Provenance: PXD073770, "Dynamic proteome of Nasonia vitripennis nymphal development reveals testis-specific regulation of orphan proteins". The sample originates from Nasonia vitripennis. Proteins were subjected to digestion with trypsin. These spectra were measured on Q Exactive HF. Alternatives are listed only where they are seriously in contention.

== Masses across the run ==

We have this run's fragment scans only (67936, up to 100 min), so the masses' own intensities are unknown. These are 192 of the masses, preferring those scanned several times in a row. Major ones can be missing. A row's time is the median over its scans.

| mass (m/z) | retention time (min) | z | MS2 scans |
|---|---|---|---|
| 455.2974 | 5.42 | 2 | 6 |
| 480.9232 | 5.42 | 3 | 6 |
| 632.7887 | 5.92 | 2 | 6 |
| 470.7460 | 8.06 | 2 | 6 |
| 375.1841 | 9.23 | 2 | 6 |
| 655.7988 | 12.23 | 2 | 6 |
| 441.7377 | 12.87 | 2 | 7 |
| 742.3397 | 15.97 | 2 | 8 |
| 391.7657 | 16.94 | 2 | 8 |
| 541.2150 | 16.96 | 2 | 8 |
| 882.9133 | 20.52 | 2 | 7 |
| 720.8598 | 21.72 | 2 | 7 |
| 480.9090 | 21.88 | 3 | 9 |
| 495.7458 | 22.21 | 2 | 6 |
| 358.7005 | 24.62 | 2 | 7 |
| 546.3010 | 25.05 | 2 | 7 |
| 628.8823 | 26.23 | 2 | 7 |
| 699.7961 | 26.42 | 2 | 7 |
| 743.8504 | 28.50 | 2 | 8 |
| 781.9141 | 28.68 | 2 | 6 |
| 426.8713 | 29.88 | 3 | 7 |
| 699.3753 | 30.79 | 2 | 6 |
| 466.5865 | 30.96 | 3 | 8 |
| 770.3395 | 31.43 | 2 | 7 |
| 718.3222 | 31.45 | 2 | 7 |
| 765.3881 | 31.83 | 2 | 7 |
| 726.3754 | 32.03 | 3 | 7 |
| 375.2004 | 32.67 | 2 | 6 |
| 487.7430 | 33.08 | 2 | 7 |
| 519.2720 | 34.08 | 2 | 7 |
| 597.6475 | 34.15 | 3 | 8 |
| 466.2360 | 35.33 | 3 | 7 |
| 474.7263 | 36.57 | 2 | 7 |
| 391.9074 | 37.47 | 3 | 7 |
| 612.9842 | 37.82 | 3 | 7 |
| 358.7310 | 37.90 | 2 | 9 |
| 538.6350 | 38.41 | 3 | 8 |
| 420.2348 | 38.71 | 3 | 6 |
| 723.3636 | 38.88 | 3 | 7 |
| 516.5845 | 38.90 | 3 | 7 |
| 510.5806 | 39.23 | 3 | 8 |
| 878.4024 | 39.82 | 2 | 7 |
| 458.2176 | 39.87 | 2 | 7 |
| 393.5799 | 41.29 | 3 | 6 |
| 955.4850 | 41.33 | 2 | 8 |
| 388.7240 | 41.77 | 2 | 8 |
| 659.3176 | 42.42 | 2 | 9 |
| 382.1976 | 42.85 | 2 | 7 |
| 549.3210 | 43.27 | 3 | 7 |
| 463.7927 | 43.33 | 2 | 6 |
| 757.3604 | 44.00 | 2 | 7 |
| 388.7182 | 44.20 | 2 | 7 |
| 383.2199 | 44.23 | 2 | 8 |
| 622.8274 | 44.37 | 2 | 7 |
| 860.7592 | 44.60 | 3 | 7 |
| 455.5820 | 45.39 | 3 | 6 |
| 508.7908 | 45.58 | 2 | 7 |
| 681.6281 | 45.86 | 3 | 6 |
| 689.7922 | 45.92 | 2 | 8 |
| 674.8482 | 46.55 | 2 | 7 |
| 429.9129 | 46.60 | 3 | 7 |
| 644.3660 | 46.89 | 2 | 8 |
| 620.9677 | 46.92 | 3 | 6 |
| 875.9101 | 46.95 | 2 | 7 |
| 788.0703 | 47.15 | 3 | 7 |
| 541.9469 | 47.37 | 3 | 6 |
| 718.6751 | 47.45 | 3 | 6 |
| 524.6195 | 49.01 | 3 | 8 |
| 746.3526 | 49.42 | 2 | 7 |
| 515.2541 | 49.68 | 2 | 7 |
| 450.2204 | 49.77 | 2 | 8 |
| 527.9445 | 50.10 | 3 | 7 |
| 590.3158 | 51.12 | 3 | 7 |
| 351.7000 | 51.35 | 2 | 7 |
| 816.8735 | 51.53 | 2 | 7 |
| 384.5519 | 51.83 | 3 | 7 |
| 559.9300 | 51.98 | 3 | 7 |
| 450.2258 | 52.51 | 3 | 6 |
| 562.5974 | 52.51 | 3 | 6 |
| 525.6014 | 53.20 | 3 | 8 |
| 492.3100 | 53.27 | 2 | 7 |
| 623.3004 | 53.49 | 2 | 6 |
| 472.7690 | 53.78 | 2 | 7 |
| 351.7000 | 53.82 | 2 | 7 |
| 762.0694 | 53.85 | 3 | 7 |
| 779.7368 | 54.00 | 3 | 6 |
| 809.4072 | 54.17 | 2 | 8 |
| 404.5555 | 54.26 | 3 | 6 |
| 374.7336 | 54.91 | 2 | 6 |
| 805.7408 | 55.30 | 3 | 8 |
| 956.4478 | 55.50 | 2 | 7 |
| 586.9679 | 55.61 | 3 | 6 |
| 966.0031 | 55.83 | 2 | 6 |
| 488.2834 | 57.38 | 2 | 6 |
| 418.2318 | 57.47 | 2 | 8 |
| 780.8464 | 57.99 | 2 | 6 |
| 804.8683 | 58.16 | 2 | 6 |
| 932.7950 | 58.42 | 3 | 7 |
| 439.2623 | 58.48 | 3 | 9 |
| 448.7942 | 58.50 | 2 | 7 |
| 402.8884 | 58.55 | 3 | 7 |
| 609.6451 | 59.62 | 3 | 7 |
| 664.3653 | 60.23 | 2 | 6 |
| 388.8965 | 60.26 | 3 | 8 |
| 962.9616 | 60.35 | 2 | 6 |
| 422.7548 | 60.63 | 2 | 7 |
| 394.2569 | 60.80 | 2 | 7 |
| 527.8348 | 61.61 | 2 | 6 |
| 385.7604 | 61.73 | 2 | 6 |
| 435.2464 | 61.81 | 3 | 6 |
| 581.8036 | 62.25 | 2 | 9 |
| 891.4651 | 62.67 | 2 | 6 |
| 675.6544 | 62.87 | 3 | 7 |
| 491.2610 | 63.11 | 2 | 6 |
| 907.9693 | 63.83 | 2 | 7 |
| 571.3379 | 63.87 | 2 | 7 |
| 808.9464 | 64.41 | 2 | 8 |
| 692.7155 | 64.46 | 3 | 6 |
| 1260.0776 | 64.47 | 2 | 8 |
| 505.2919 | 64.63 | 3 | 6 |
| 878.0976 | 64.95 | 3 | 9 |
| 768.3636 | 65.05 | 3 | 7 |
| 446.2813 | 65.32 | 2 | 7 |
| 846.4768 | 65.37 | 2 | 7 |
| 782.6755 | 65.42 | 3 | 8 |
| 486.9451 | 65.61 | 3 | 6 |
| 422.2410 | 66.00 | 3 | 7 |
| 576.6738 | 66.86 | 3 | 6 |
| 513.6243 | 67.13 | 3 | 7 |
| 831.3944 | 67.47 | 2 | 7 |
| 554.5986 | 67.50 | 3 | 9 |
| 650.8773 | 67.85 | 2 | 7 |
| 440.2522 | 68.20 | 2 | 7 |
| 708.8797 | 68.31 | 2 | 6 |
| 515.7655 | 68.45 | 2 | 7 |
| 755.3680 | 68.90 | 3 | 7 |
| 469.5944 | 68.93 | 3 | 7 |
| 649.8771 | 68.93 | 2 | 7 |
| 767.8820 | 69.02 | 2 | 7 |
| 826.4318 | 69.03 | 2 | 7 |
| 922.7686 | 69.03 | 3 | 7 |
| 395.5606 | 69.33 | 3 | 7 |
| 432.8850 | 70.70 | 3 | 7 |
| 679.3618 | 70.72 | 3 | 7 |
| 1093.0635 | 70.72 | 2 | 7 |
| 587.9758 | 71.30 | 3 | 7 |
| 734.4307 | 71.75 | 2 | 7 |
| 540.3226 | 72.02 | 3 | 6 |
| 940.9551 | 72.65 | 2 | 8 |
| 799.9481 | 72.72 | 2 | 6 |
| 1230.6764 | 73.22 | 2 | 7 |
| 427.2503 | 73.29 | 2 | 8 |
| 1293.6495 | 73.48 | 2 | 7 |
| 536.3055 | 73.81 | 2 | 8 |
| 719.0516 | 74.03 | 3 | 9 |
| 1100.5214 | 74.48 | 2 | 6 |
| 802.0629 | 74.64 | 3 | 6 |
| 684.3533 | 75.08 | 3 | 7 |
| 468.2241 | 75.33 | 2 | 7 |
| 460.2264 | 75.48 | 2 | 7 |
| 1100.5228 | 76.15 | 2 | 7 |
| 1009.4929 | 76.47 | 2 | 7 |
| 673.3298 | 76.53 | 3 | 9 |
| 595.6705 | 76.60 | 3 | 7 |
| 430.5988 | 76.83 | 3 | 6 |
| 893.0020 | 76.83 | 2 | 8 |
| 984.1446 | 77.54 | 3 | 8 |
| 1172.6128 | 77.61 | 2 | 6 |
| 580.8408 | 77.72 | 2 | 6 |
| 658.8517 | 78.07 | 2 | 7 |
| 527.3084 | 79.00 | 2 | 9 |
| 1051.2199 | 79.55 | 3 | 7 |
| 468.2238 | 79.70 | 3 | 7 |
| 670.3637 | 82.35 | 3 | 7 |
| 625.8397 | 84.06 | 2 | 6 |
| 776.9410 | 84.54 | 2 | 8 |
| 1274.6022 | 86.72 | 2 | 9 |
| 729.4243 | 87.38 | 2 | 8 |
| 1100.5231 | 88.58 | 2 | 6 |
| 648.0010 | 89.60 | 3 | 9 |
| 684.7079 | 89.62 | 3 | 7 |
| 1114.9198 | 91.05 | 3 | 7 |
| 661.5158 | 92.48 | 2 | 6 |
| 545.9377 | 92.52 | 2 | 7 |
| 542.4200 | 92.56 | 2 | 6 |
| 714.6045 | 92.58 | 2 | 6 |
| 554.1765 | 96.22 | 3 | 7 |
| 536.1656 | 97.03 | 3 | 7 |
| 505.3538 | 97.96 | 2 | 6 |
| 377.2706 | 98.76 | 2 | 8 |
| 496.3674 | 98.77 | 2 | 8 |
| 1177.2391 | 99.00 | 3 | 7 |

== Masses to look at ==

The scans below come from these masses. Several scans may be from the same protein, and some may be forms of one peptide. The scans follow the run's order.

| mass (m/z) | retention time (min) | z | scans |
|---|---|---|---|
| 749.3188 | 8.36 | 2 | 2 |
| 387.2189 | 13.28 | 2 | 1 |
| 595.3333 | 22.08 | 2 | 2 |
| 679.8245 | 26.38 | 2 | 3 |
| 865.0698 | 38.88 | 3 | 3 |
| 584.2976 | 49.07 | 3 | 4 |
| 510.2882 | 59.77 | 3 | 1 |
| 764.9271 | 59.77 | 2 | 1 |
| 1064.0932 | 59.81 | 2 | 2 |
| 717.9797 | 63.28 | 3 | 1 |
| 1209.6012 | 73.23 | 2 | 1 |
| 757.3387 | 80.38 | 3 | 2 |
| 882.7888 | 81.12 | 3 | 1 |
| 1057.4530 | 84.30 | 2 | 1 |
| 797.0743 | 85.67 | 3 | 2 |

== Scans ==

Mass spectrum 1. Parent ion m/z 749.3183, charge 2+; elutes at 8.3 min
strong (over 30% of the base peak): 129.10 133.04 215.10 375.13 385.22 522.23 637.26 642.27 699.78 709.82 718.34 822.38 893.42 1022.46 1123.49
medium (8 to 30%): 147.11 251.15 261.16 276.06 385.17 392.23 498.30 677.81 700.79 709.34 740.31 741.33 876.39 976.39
Top hit: VDC[+57.0215]TEAGKDTC[+57.0215]NK
Conf.: 0.99
Source protein: Protein disulfide-isomerase (A0A7M7G183)
Peak identities: 129.10 (y1-H2O); 133.04 (imm(C(cam))); 147.11 (y1); 215.10 (b2); 261.16 (y2); 276.06 (internal DC[+57.0215]); 375.13 (b3); 522.23 (y4); 637.26 (y5); 642.27 (y11++); 699.78 (y12++); 740.31 (precursor-H2O++); 822.38 (y7); 876.39 (y8-NH3); 893.42 (y8); 976.39 (b9); 1022.46 (y9); 1123.49 (y10)

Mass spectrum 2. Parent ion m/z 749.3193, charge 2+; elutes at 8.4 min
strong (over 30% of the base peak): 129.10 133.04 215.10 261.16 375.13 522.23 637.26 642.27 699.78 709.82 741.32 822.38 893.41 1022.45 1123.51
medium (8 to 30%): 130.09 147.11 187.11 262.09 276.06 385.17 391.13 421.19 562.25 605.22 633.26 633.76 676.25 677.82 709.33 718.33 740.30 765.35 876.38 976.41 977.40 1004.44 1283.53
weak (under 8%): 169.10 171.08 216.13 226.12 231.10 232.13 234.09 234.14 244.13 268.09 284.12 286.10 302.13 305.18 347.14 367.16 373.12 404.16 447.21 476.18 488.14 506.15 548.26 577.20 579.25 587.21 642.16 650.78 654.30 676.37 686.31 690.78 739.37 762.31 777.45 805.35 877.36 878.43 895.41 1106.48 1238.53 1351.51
Same precursor as scan 1 and at about the same time. Shared peaks include that scan's y4, y5, y7, y8, y9, y10, y11++ and y12++.
Top hit: VDC[+57.0215]TEAGKDTC[+57.0215]NK
Conf.: 0.99
Source protein: Protein disulfide-isomerase (A0A7M7G183)
Peak identities: 129.10 (y1-H2O); 130.09 (y1-NH3); 133.04 (imm(C(cam))); 147.11 (y1); 187.11 (a2); 215.10 (b2); 231.10 (internal TE); 234.09 (internal C[+57.0215]T-CO); 244.13 (y2-NH3); 261.16 (y2); 262.09 (internal C[+57.0215]T); 276.06 (internal DC[+57.0215]); 284.12 (internal TEA-H2O); 302.13 (internal TEA); 347.14 (a3); 373.12 (internal C[+57.0215]TE-H2O); 375.13 (b3); 391.13 (internal C[+57.0215]TE); 404.16 (y3-NH3); 421.19 (y3); 447.21 (y8++); 476.18 (b4); 506.15 (internal DC[+57.0215]TE); 522.23 (y4); 562.25 (y10++); 587.21 (b5-H2O); 605.22 (b5); 633.26 (y11-H2O++); 633.76 (y11-NH3++); 637.26 (y5); 642.27 (y11++); 676.25 (b6); 690.78 (y12-H2O++); 699.78 (y12++); 740.30 (precursor-H2O++); 765.35 (y6); 805.35 (y7-NH3); 822.38 (y7); 876.38 (y8-NH3); 893.41 (y8); 976.41 (b9); 1004.44 (y9-H2O); 1022.45 (y9); 1106.48 (y10-NH3); 1123.51 (y10); 1283.53 (y11); 1351.51 (b12)

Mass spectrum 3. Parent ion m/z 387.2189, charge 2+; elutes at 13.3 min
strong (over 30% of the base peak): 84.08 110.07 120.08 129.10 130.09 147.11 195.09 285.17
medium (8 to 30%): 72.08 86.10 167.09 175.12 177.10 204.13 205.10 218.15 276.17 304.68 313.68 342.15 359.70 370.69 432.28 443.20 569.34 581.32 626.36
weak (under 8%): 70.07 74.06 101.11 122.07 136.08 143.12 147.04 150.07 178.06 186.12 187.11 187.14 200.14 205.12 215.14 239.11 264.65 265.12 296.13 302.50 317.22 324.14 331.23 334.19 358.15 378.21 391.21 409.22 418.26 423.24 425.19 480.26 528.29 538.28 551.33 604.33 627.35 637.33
Top hit: FGHTIAK
Conf.: 0.99
Source protein: Protein disulfide-isomerase (A0A7M7G183)
Peak identities: 74.06 (imm(T)); 84.08 (imm(K-NH3)); 86.10 (imm(L/I)); 101.11 (imm(K)); 110.07 (imm(H)); 120.08 (imm(F)); 129.10 (y1-H2O); 130.09 (y1-NH3); 147.11 (y1); 177.10 (a2); 187.14 (internal TI-CO); 200.14 (y2-H2O); 205.10 (b2); 215.14 (internal TI); 218.15 (y2); 239.11 (internal HT); 276.17 (y5-H2O++); 285.17 (y5++); 296.13 (internal GHT); 304.68 (y6-H2O++); 313.68 (y6++); 324.14 (b3-H2O); 331.23 (y3); 342.15 (b3); 378.21 (precursor-H2O++); 409.22 (internal GHTI); 423.24 (internal HTIA); 425.19 (b4-H2O); 432.28 (y4); 443.20 (b4); 538.28 (b5-H2O); 551.33 (y5-H2O); 569.34 (y5); 626.36 (y6)
Probably co-isolated: GHYTIGK, charge 2, m/z 388.21; its peaks: 195.09 (b2); 204.13 (y2); 317.22 (y3); 358.15 (b3); 418.26 (y4); 581.32 (y5)

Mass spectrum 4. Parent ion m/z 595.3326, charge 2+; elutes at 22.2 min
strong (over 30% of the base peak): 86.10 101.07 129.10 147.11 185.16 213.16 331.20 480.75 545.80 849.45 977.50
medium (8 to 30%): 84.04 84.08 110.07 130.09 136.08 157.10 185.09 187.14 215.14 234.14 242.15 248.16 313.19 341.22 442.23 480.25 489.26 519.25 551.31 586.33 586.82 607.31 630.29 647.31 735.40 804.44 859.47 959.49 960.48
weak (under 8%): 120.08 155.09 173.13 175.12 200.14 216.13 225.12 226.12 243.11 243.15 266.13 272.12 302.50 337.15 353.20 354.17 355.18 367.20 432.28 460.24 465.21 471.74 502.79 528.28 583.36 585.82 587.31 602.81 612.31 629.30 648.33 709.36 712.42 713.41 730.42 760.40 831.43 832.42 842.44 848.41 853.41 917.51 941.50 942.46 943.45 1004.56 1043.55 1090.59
Top hit: VLQNKFEPSK
Conf.: 0.99
Source protein: Protein disulfide-isomerase (A0A7M7G183)
Peak identities: 84.04 (imm(E-H2O)); 84.08 (imm(K-NH3)); 86.10 (imm(L/I)); 101.07 (imm(Q)); 120.08 (imm(F)); 129.10 (y1-H2O); 130.09 (y1-NH3); 147.11 (y1); 157.10 (internal PS-CO); 185.09 (internal PS); 185.16 (a2); 213.16 (b2); 216.13 (y2-H2O); 234.14 (y2); 242.15 (internal LQ); 243.11 (internal QN); 243.15 (internal NK); 313.19 (y3-H2O); 331.20 (y3); 341.22 (b3); 442.23 (y4-H2O); 460.24 (y4); 480.25 (y8-H2O++); 480.75 (y8-NH3++); 489.26 (y8++); 519.25 (internal NKFE); 545.80 (y9++); 583.36 (b5); 586.33 (precursor-H2O++); 586.82 (precursor-NH3++); 607.31 (y5); 712.42 (b6-H2O); 730.42 (b6); 735.40 (y6); 831.43 (y7-H2O); 832.42 (y7-NH3); 842.44 (b7-NH3); 849.45 (y7); 859.47 (b7); 959.49 (y8-H2O); 960.48 (y8-NH3); 977.50 (y8); 1043.55 (b9); 1090.59 (y9)

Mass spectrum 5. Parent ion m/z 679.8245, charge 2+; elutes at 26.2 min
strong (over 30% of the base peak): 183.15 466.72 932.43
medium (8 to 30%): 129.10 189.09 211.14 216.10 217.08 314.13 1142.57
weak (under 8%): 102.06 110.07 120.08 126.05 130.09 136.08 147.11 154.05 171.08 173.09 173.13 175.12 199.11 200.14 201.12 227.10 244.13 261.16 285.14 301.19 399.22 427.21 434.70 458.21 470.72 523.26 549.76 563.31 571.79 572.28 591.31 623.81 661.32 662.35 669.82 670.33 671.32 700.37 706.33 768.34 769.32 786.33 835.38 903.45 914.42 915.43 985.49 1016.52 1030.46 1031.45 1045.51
Top hit: SEPIPEDNSGSVK
Conf.: 0.99
Source protein: Protein disulfide-isomerase (A0A7M7G183)
Peak identities: 102.06 (imm(E)); 129.10 (y1-H2O); 130.09 (y1-NH3); 147.11 (y1); 183.15 (internal PI-CO); 189.09 (a2); 199.11 (internal EP-CO); 211.14 (internal PI); 217.08 (b2); 227.10 (internal EP); 244.13 (internal GSV); 314.13 (b3); 399.22 (a4); 427.21 (b4); 466.72 (y9++); 523.26 (y10++); 571.79 (y11++); 591.31 (y6); 706.33 (y7); 768.34 (b7); 835.38 (y8); 914.42 (y9-H2O); 932.43 (y9); 1045.51 (y10); 1142.57 (y11)

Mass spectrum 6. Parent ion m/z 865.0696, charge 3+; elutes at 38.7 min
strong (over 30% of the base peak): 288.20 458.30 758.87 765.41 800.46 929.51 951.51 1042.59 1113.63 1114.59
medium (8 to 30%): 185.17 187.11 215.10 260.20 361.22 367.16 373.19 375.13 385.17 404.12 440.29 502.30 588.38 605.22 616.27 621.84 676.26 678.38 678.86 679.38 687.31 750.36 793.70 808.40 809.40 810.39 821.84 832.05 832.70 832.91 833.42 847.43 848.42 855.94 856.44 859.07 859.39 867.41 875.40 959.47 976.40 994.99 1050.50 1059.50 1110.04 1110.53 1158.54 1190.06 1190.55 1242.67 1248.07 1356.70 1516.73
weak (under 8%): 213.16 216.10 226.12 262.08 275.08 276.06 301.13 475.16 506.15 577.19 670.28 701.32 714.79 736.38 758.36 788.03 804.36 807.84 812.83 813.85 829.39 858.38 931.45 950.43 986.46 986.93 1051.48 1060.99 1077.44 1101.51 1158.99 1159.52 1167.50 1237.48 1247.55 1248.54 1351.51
Compared with scan 2, the neutral mass is about 1095.56 Da heavier. Recurring here: that scan's b2, b3, b5, b6, b9 and b12. Shifted by that mass, divided by the ion's charge: scan 2's y1 to 1242.67 (y11 here), y2 to 1356.70 (y12 here), y3 to 1516.73 (y13 here), y8++ to 994.99 (y18++ here), y10++ to 1110.04 (y20++ here).
Top hit: VDC[+57.0215]TEAGKDTC[+57.0215]NKYSVSGYPTLK
Conf.: 0.99
Source protein: Protein disulfide-isomerase (A0A7M7G183)
Peak identities: 187.11 (a2); 215.10 (b2); 260.20 (y2); 262.08 (internal C[+57.0215]T); 275.08 (internal C[+57.0215]N); 276.06 (internal DC[+57.0215]); 375.13 (b3); 440.29 (y4-H2O); 458.30 (y4); 506.15 (internal DC[+57.0215]TE); 605.22 (b5); 621.84 (y11++); 676.26 (b6); 678.38 (y6); 678.86 (y12++); 750.36 (y13-NH3++); 758.87 (y13++); 765.41 (y7); 793.70 (y21+++); 809.40 (y14++); 812.83 (b14-H2O++); 821.84 (b14++); 832.05 (y22+++); 859.07 (precursor-H2O+++); 859.39 (precursor-NH3+++); 951.51 (y9); 959.47 (y17++); 976.40 (b9); 986.46 (y18-NH3++); 986.93 (b18++); 994.99 (y18++); 1050.50 (y19-H2O++); 1059.50 (y19++); 1077.44 (b10); 1101.51 (y20-NH3++); 1110.04 (y20++); 1110.53 (y20++ isotope); 1114.59 (y10); 1158.99 (b21-NH3++); 1167.50 (b21++); 1190.06 (y21++); 1190.55 (y21++ isotope); 1237.48 (b11); 1242.67 (y11); 1247.55 (y22++); 1351.51 (b12); 1356.70 (y12); 1516.73 (y13)

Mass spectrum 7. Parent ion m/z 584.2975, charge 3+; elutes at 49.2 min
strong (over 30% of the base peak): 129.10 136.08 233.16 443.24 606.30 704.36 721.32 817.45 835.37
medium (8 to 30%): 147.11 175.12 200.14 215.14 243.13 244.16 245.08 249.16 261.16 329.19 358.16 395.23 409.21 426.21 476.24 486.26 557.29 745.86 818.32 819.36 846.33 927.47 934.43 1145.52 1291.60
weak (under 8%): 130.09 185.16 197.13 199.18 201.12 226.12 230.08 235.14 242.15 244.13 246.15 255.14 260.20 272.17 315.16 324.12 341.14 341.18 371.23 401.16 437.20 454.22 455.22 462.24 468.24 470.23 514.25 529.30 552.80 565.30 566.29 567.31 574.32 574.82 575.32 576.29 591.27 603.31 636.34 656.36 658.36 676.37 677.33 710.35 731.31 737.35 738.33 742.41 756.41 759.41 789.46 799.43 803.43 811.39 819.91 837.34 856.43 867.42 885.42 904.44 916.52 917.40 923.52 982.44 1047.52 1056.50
Top hit: IFAKDELVNDYNGPR
Conf.: 0.99
Source protein: Protein disulfide-isomerase (A0A7M7G183)
Peak identities: 136.08 (imm(Y)); 175.12 (y1); 200.14 (internal AK); 215.14 (internal EL-CO); 230.08 (internal ND); 233.16 (a2); 243.13 (internal EL); 245.08 (internal DE); 255.14 (y2-NH3); 261.16 (b2); 272.17 (y2); 315.16 (internal AKD); 329.19 (y3); 358.16 (internal DEL); 426.21 (y4-NH3); 443.24 (y4); 486.26 (internal KDEL); 575.32 (b5); 606.30 (y5); 676.37 (a6); 704.36 (b6); 710.35 (y12++); 721.32 (y6); 737.35 (y13-NH3++); 745.86 (y13++); 799.43 (b7-H2O); 817.45 (b7); 835.37 (y7); 916.52 (b8); 934.43 (y8); 1047.52 (y9); 1291.60 (y11)

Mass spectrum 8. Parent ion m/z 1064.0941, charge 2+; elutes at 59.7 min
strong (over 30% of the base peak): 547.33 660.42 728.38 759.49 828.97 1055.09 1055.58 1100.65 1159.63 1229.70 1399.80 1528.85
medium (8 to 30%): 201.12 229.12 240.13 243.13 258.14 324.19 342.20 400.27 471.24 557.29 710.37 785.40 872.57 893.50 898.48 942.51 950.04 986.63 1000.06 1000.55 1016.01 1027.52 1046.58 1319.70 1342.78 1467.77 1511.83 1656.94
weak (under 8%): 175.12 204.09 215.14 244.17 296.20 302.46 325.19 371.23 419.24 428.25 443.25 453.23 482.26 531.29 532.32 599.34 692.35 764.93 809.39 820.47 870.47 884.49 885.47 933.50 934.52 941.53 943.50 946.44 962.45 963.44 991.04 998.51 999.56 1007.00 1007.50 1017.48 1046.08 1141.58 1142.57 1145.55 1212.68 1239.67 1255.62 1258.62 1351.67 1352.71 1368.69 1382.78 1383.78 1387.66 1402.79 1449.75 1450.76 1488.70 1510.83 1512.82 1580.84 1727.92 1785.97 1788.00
Top hit: EVLEKEGLENNIVIFRPK
Conf.: 0.99
Source protein: Protein disulfide-isomerase (A0A7M7G183)
Peak identities: 201.12 (a2); 215.14 (internal LE-CO); 229.12 (b2); 240.13 (internal EK-H2O); 243.13 (internal LE); 244.17 (y2); 258.14 (internal EK); 324.19 (b3-H2O); 342.20 (b3); 400.27 (y3); 428.25 (internal KEGL); 443.25 (a4); 453.23 (b4-H2O); 471.24 (b4); 547.33 (y4); 599.34 (b5); 660.42 (y5); 710.37 (b6-H2O); 728.38 (b6); 759.49 (y6); 764.93 (y13++); 785.40 (b7); 820.47 (y14-NH3++); 828.97 (y14++); 872.57 (y7); 884.49 (y15-H2O++); 893.50 (y15++); 898.48 (b8); 933.50 (b16-H2O++); 941.53 (y16-NH3++); 942.51 (b16++); 950.04 (y16++); 986.63 (y8); 991.04 (b17++); 999.56 (y17++); 1027.52 (b9); 1055.09 (precursor-H2O++); 1055.58 (precursor-NH3++); 1100.65 (y9); 1141.58 (b10); 1212.68 (y10-NH3); 1229.70 (y10); 1255.62 (b11); 1342.78 (y11); 1351.67 (b12-NH3); 1368.69 (b12); 1382.78 (y12-NH3); 1383.78 (y12-NH3 isotope); 1399.80 (y12); 1449.75 (b13-H2O); 1450.76 (b13-NH3); 1467.77 (b13); 1510.83 (y13-H2O); 1511.83 (y13-NH3); 1528.85 (y13); 1580.84 (b14); 1656.94 (y14); 1727.92 (b15); 1785.97 (y15)

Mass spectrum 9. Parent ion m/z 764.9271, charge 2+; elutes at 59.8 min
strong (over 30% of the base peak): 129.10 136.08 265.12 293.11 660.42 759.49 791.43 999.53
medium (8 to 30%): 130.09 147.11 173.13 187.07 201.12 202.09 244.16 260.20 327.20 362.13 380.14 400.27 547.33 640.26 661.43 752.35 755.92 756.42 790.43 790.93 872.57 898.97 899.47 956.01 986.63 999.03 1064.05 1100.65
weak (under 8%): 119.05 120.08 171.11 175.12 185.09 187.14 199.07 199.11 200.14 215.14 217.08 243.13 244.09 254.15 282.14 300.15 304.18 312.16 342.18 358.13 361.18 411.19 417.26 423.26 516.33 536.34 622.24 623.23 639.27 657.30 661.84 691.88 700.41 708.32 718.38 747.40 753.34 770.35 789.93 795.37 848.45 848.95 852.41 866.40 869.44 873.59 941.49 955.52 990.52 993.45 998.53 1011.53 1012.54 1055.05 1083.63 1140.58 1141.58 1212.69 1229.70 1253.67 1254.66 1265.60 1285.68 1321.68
Against scan 8, the neutral mass is about 598.33 Da lighter. The peaks in common include scan 8's y2, y3, y4, y5, y6, y7, y9 and y10. Moved by the same mass, divided by the ion's charge: that scan's b7 to 187.07 (b2 here), b8 to 300.15 (b3 here), b13 to 869.44 (b8 here), b17++ to 691.88 (b12++ here), y17++ to 700.41 (y12++ here).
Top hit: EGLENNIVIFRPK
Conf.: 0.99
Source protein: Protein disulfide-isomerase (A0A7M7G183)
Peak identities: 120.08 (imm(F)); 129.10 (y1-H2O); 130.09 (y1-NH3); 147.11 (y1); 187.07 (b2); 244.16 (y2); 282.14 (b3-H2O); 300.15 (b3); 327.20 (internal NIV); 342.18 (internal NNI); 400.27 (y3); 411.19 (b4-H2O); 417.26 (internal IFR); 516.33 (internal VIFR); 547.33 (y4); 639.27 (b6-H2O); 640.26 (b6-NH3); 660.42 (y5); 691.88 (b12++); 700.41 (y12++); 752.35 (b7-H2O); 753.34 (b7-NH3); 755.92 (precursor-H2O++); 756.42 (precursor-NH3++); 759.49 (y6); 852.41 (b8-NH3); 869.44 (b8); 872.57 (y7); 1083.63 (y9-NH3); 1100.65 (y9); 1229.70 (y10); 1285.68 (b11)

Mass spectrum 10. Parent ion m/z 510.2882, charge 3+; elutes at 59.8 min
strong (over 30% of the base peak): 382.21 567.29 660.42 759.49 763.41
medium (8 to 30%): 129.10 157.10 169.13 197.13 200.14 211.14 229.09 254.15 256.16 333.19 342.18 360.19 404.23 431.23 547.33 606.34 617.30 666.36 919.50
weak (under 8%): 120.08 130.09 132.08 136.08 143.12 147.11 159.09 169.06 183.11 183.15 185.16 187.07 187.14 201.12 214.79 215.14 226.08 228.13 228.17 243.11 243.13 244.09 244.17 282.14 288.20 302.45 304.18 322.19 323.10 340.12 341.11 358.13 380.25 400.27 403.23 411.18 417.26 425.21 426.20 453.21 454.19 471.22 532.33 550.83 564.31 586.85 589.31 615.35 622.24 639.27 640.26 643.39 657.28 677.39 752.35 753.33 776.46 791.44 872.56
Same neutral mass as scan 9, in a different charge state and at about the same time. Recurring here: that scan's b2, y1, y2, y3, y4, y5, y6 and y7.
Top hit: EGLENNIVIFRPK
Conf.: 0.99
Source protein: Protein disulfide-isomerase (A0A7M7G183)
Peak identities: 120.08 (imm(F)); 129.10 (y1-H2O); 130.09 (y1-NH3); 147.11 (y1); 169.06 (b2-H2O); 187.07 (b2); 244.17 (y2); 282.14 (b3-H2O); 340.12 (internal ENN-H2O); 342.18 (internal NNI); 358.13 (internal ENN); 380.25 (y6++); 400.27 (y3); 411.18 (b4-H2O); 417.26 (internal IFR); 471.22 (internal LENN); 547.33 (y4); 550.83 (y9++); 606.34 (y10-H2O++); 615.35 (y10++); 639.27 (b6-H2O); 640.26 (b6-NH3); 643.39 (y5-NH3); 657.28 (b6); 660.42 (y5); 752.35 (b7-H2O); 753.33 (b7-NH3); 759.49 (y6); 872.56 (y7)

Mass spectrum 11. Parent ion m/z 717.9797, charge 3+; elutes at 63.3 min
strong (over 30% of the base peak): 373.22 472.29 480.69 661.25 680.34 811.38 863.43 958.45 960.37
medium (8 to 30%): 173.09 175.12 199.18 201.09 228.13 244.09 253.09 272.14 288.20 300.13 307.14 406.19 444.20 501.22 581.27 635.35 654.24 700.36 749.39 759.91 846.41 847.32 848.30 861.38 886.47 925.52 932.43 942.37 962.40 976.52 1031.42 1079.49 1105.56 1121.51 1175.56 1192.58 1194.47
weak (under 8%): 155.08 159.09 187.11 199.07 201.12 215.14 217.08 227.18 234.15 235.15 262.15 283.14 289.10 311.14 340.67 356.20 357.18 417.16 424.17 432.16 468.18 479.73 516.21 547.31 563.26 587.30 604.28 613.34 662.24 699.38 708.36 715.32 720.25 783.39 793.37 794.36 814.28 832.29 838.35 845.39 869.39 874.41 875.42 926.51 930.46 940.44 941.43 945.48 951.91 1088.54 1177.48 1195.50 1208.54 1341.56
Top hit: HDNTLVMFYAP[+15.9949]WC[+57.0215]GHC[+57.0215]K
Conf.: 0.75
Lower-ranked matches: HDNTLVMFYAPW[+15.9949]C[+57.0215]GHC[+57.0215]K 0.25
Source protein: Protein disulfide-isomerase (A0A7M7G183)
Peak identities (top candidate): 159.09 (imm(W)); 215.14 (internal TL); 253.09 (b2); 283.14 (internal FY-CO); 300.13 (internal P[+15.9949]W); 307.14 (y2); 311.14 (internal FY); 340.67 (b6++); 406.19 (b7++); 424.17 (y6++); 444.20 (y3); 468.18 (b4); 479.73 (b8++); 480.69 (y7++); 501.22 (y4); 516.21 (y8++); 563.26 (b5-H2O); 581.27 (b5); 654.24 (internal P[+15.9949]WC[+57.0215]GH); 661.25 (y5); 680.34 (b6); 783.39 (a7); 793.37 (b7-H2O); 794.36 (b7-NH3); 811.38 (b7); 847.32 (y6); 940.44 (b8-H2O); 941.43 (b8-NH3); 958.45 (b8); 960.37 (y7); 1031.42 (y8); 1121.51 (b9); 1194.47 (y9); 1341.56 (y10)
Probably co-isolated: AEAC[+57.0215]C[+57.0215]QQLSELNNYVPTR, charge 3, m/z 718.33; its peaks: 175.12 (y1); 201.09 (b2); 373.22 (y3); 432.16 (b4); 472.29 (y4); 635.35 (y5); 720.25 (b6); 749.39 (y6); 848.30 (b7); 863.43 (y7); 976.52 (y8); 1105.56 (y9)

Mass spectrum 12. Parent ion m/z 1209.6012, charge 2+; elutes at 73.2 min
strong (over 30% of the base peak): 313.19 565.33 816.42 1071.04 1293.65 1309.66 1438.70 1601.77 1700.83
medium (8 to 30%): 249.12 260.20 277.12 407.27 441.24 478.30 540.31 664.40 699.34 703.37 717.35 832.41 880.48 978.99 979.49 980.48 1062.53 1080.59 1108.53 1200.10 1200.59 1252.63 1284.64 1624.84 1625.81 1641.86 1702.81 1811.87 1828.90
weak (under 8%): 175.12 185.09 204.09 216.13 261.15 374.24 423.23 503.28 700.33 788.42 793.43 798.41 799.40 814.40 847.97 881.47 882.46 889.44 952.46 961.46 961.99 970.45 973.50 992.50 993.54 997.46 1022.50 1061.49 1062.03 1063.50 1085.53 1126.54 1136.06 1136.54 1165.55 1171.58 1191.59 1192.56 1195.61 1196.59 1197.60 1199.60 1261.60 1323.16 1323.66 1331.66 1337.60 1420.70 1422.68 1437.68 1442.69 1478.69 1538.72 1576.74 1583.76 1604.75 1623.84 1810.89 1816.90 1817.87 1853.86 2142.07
Top hit: FEPSKQVYEGGDSISEVSAFIK via the M+1 peak
Conf.: 0.99
Source protein: Protein disulfide-isomerase (A0A7M7G183)
Peak identities: 185.09 (internal PS); 216.13 (internal SK); 249.12 (a2); 260.20 (y2); 277.12 (b2); 313.19 (internal PSK); 407.27 (y3); 441.24 (internal PSKQ); 478.30 (y4); 540.31 (internal PSKQV); 565.33 (y5); 664.40 (y6); 699.34 (b6-H2O); 700.33 (b6-NH3); 703.37 (internal PSKQVY); 717.35 (b6); 788.42 (a7); 793.43 (y7); 798.41 (b7-H2O); 799.40 (b7-NH3); 816.42 (b7); 880.48 (y8); 970.45 (b18++); 978.99 (y18++); 979.49 (b8); 997.46 (b19-NH3++); 1062.03 (y20-H2O++); 1062.53 (y20-NH3++); 1071.04 (y20++); 1080.59 (y10); 1108.53 (b9); 1126.54 (y21-H2O++); 1136.06 (b21++); 1165.55 (b10); 1195.61 (y11); 1200.10 (precursor-H2O++); 1200.59 (precursor-NH3++); 1252.63 (y12); 1309.66 (y13); 1337.60 (b12); 1420.70 (y14-H2O); 1438.70 (y14); 1583.76 (y15-H2O); 1601.77 (y15); 1700.83 (y16); 1810.89 (y17-H2O); 1811.87 (y17-NH3); 1828.90 (y17)

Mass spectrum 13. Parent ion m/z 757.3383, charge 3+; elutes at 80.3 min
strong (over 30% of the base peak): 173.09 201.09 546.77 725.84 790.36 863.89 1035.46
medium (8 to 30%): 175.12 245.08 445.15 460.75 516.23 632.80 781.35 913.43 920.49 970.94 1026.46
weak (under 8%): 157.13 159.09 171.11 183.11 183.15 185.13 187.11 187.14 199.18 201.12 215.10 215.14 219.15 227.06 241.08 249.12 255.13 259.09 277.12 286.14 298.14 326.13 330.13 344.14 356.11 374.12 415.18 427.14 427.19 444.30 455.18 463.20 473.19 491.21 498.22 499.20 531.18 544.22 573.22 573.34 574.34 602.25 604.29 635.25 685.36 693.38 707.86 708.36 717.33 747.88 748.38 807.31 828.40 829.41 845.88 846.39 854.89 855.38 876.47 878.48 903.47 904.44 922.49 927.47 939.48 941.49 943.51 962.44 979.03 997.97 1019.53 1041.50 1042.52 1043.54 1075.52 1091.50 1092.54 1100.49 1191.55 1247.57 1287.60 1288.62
Top hit: AEEDVFEWGDGDFAEELRR
Conf.: 0.99
Source protein: Protein disulfide-isomerase (A0A7M7G183)
Peak identities: 159.09 (imm(W)); 173.09 (a2); 175.12 (y1); 187.11 (internal DV-CO); 201.09 (b2); 215.10 (internal DV); 227.06 (internal ED-H2O); 241.08 (internal EE-H2O); 245.08 (internal ED); 249.12 (internal FE-CO); 259.09 (internal EE); 277.12 (internal FE); 326.13 (internal EDV-H2O); 330.13 (b3); 344.14 (internal EDV); 356.11 (internal EED-H2O); 374.12 (internal EED); 444.30 (y3); 445.15 (b4); 460.75 (y7++); 491.21 (internal EDVF); 516.23 (a5); 544.22 (b5); 546.77 (y9++); 573.34 (y4); 604.29 (y10++); 632.80 (y11++); 685.36 (y5-NH3); 717.33 (y12-NH3++); 725.84 (y12++); 781.35 (y13-H2O++); 790.36 (y13++); 854.89 (y14-H2O++); 855.38 (y14-NH3++); 863.89 (y14++); 903.47 (y7-NH3); 913.43 (y15++); 920.49 (y7); 970.94 (y16++); 1026.46 (y17-H2O++); 1035.46 (y17++); 1075.52 (y9-NH3); 1092.54 (y9); 1247.57 (y11-NH3)

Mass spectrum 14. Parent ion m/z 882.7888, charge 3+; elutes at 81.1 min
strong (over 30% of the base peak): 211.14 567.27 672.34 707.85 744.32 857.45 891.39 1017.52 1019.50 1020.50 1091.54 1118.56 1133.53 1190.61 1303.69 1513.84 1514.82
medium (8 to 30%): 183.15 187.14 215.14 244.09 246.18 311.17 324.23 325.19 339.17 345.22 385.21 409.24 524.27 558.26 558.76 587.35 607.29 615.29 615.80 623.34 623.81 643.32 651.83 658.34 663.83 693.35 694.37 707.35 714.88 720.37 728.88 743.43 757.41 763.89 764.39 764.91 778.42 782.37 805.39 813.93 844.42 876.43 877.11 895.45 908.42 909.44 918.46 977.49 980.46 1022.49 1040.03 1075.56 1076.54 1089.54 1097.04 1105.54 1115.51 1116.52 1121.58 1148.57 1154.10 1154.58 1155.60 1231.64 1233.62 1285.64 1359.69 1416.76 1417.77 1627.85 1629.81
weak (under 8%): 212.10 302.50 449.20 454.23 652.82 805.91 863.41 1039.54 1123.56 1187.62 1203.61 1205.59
Top hit: TRDNAGEFKNPLIVAYYAVDYVK
Conf.: 0.99
Source protein: Protein disulfide-isomerase (A0A7M7G183)
Peak identities: 183.15 (internal PL-CO); 211.14 (internal PL); 212.10 (internal NP); 246.18 (y2); 324.23 (internal PLI); 325.19 (internal NPL); 409.24 (y3); 449.20 (internal YAVD); 524.27 (y4); 558.26 (b5); 558.76 (b10-NH3++); 567.27 (b10++); 607.29 (b11-NH3++); 615.29 (b6); 615.80 (b11++); 623.34 (y5); 663.83 (b12-NH3++); 672.34 (b12++); 694.37 (y6); 720.37 (b13-NH3++); 728.88 (b13++); 744.32 (b7); 757.41 (y13++); 778.42 (b14++); 813.93 (b15++); 857.45 (y7); 877.11 (precursor-NH3+++); 891.39 (b8); 895.45 (b16++); 1019.50 (b9); 1020.50 (y8); 1091.54 (y9); 1105.54 (a10); 1115.51 (b10-H2O); 1116.52 (b10-NH3); 1133.53 (b10); 1190.61 (y10); 1303.69 (y11); 1416.76 (y12); 1417.77 (y12 isotope); 1513.84 (y13); 1627.85 (y14)

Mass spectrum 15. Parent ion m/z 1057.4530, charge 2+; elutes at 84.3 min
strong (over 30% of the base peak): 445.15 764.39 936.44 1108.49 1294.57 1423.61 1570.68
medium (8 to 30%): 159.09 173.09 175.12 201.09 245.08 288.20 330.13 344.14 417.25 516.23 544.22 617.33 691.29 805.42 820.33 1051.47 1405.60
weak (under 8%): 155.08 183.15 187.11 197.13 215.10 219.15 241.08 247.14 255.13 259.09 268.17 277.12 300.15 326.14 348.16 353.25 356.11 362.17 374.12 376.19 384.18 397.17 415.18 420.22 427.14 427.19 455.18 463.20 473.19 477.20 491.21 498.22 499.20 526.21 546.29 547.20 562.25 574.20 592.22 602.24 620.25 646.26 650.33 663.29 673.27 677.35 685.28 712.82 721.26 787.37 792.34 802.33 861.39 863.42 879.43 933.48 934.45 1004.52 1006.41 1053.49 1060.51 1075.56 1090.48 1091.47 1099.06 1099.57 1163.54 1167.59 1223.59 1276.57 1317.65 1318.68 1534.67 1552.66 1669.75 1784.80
Relative to scan 13, the neutral mass is about 156.10 Da lighter. Recurring here: scan 13's b2, b3, b4, b5 and y1. Moved by the same mass: that scan's y3 to 288.20 (y2 here), y4 to 417.25 (y3 here), y7 to 764.39 (y6 here), y9 to 936.44 (y8 here).
Top hit: AEEDVFEWGDGDFAEELR
Conf.: 0.99
Source protein: Protein disulfide-isomerase (A0A7M7G183)
Peak identities: 159.09 (imm(W)); 173.09 (a2); 175.12 (y1); 187.11 (internal DV-CO); 201.09 (b2); 215.10 (internal DV); 219.15 (internal VF-CO); 241.08 (internal EE-H2O); 245.08 (internal ED); 247.14 (internal VF); 259.09 (internal EE); 277.12 (internal FE); 288.20 (y2); 326.14 (internal EDV-H2O); 330.13 (b3); 344.14 (internal EDV); 348.16 (internal FAE); 356.11 (internal EED-H2O); 362.17 (internal DVF); 374.12 (internal EED); 376.19 (internal VFE); 417.25 (y3); 427.14 (b4-H2O); 445.15 (b4); 463.20 (internal FEW); 477.20 (internal FAEE); 491.21 (internal EDVF); 516.23 (a5); 526.21 (b5-H2O); 544.22 (b5); 546.29 (y4); 617.33 (y5); 691.29 (b6); 764.39 (y6); 792.34 (a7); 802.33 (b7-H2O); 820.33 (b7); 879.43 (y7); 936.44 (y8); 1006.41 (b8); 1051.47 (y9); 1090.48 (y10-H2O); 1091.47 (y10-NH3); 1108.49 (y10); 1276.57 (y11-H2O); 1294.57 (y11); 1405.60 (y12-H2O); 1423.61 (y12); 1552.66 (y13-H2O); 1570.68 (y13); 1669.75 (y14)

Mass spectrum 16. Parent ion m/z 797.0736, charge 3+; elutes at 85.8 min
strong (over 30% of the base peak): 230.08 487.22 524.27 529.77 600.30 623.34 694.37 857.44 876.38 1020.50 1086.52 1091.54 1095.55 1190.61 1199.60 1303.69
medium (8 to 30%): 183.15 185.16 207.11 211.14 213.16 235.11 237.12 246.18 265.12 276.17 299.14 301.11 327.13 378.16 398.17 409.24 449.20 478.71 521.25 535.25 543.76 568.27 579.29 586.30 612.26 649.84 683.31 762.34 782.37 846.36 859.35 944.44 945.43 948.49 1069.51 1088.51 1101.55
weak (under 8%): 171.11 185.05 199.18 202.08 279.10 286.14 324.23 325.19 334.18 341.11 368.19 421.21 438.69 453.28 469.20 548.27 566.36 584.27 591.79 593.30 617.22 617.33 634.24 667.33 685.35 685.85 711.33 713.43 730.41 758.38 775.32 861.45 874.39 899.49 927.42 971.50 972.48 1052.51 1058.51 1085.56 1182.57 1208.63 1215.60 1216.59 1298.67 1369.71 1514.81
Compared with scan 14, the neutral mass is about 257.15 Da lighter. Shared peaks include that scan's y4, y5, y6, y7, y8, y9, y10 and y11. Moved by the same mass, divided by the ion's charge: that scan's b5 to 301.11 (b3 here), b8 to 634.24 (b6 here), b9 to 762.34 (b7 here), b10 to 876.38 (b8 here), b10++ to 438.69 (b8++ here).
Top hit: DNAGEFKNPLIVAYYAVDYVK
Conf.: 0.99
Source protein: Protein disulfide-isomerase (A0A7M7G183)
Peak identities: 171.11 (internal VA); 183.15 (internal PL-CO); 185.16 (internal IV-CO); 202.08 (a2); 207.11 (internal AY-CO); 211.14 (internal PL); 213.16 (internal IV); 230.08 (b2); 235.11 (internal AY); 246.18 (y2); 276.17 (internal FK); 279.10 (internal DY); 286.14 (internal AVD); 299.14 (internal YY-CO); 301.11 (b3); 324.23 (internal PLI); 325.19 (internal NPL); 327.13 (internal YY); 334.18 (internal VAY); 341.11 (b4-NH3); 378.16 (internal VDY); 398.17 (internal AYY); 409.24 (y3); 438.69 (b8++); 453.28 (internal KNPL); 478.71 (b9-NH3++); 487.22 (b9++); 524.27 (y4); 535.25 (b10-NH3++); 543.76 (b10++); 591.79 (b11-NH3++); 600.30 (b11++); 617.22 (b6-NH3); 623.34 (y5); 634.24 (b6); 649.84 (b12++); 685.35 (b13++); 685.85 (b13++ isotope); 694.37 (y6); 758.38 (b14-NH3++); 762.34 (b7); 857.44 (y7); 859.35 (b8-NH3); 876.38 (b8); 1020.50 (y8); 1086.52 (b10); 1091.54 (y9); 1182.57 (b11-NH3); 1190.61 (y10); 1199.60 (b11); 1298.67 (b12); 1303.69 (y11); 1369.71 (b13)

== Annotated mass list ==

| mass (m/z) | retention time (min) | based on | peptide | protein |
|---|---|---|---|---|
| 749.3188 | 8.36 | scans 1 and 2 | VDC[+57.0215]TEAGKDTC[+57.0215]NK | Protein disulfide-isomerase (A0A7M7G183) |
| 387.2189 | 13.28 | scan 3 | FGHTIAK | Protein disulfide-isomerase (A0A7M7G183) |
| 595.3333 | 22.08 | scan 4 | VLQNKFEPSK | Protein disulfide-isomerase (A0A7M7G183) |
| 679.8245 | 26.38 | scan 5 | SEPIPEDNSGSVK | Protein disulfide-isomerase (A0A7M7G183) |
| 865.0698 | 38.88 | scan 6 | VDC[+57.0215]TEAGKDTC[+57.0215]NKYSVSGYPTLK | Protein disulfide-isomerase (A0A7M7G183) |
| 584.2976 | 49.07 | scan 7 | IFAKDELVNDYNGPR | Protein disulfide-isomerase (A0A7M7G183) |
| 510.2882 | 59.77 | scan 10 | EGLENNIVIFRPK | Protein disulfide-isomerase (A0A7M7G183) |
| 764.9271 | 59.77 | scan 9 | EGLENNIVIFRPK | Protein disulfide-isomerase (A0A7M7G183) |
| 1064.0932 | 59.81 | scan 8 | EVLEKEGLENNIVIFRPK | Protein disulfide-isomerase (A0A7M7G183) |
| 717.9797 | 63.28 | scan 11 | HDNTLVMFYAP[+15.9949]WC[+57.0215]GHC[+57.0215]K (site uncertain) | Protein disulfide-isomerase (A0A7M7G183) |
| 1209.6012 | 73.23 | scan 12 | FEPSKQVYEGGDSISEVSAFIK via the M+1 peak | Protein disulfide-isomerase (A0A7M7G183) |
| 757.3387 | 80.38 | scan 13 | AEEDVFEWGDGDFAEELRR | Protein disulfide-isomerase (A0A7M7G183) |
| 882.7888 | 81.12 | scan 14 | TRDNAGEFKNPLIVAYYAVDYVK | Protein disulfide-isomerase (A0A7M7G183) |
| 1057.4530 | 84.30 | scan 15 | AEEDVFEWGDGDFAEELR | Protein disulfide-isomerase (A0A7M7G183) |
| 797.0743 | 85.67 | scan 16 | DNAGEFKNPLIVAYYAVDYVK | Protein disulfide-isomerase (A0A7M7G183) |

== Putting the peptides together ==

- Scans 1, 2, 3, 4, 5, 6, 7, 8, 9, 10, 11, 12, 13, 14, 15 and 16: 14 peptides of Protein disulfide-isomerase (A0A7M7G183). These scans cover residues 22-57, 82-119, 184-235, 246-268 and 361-373 of its 498 residues.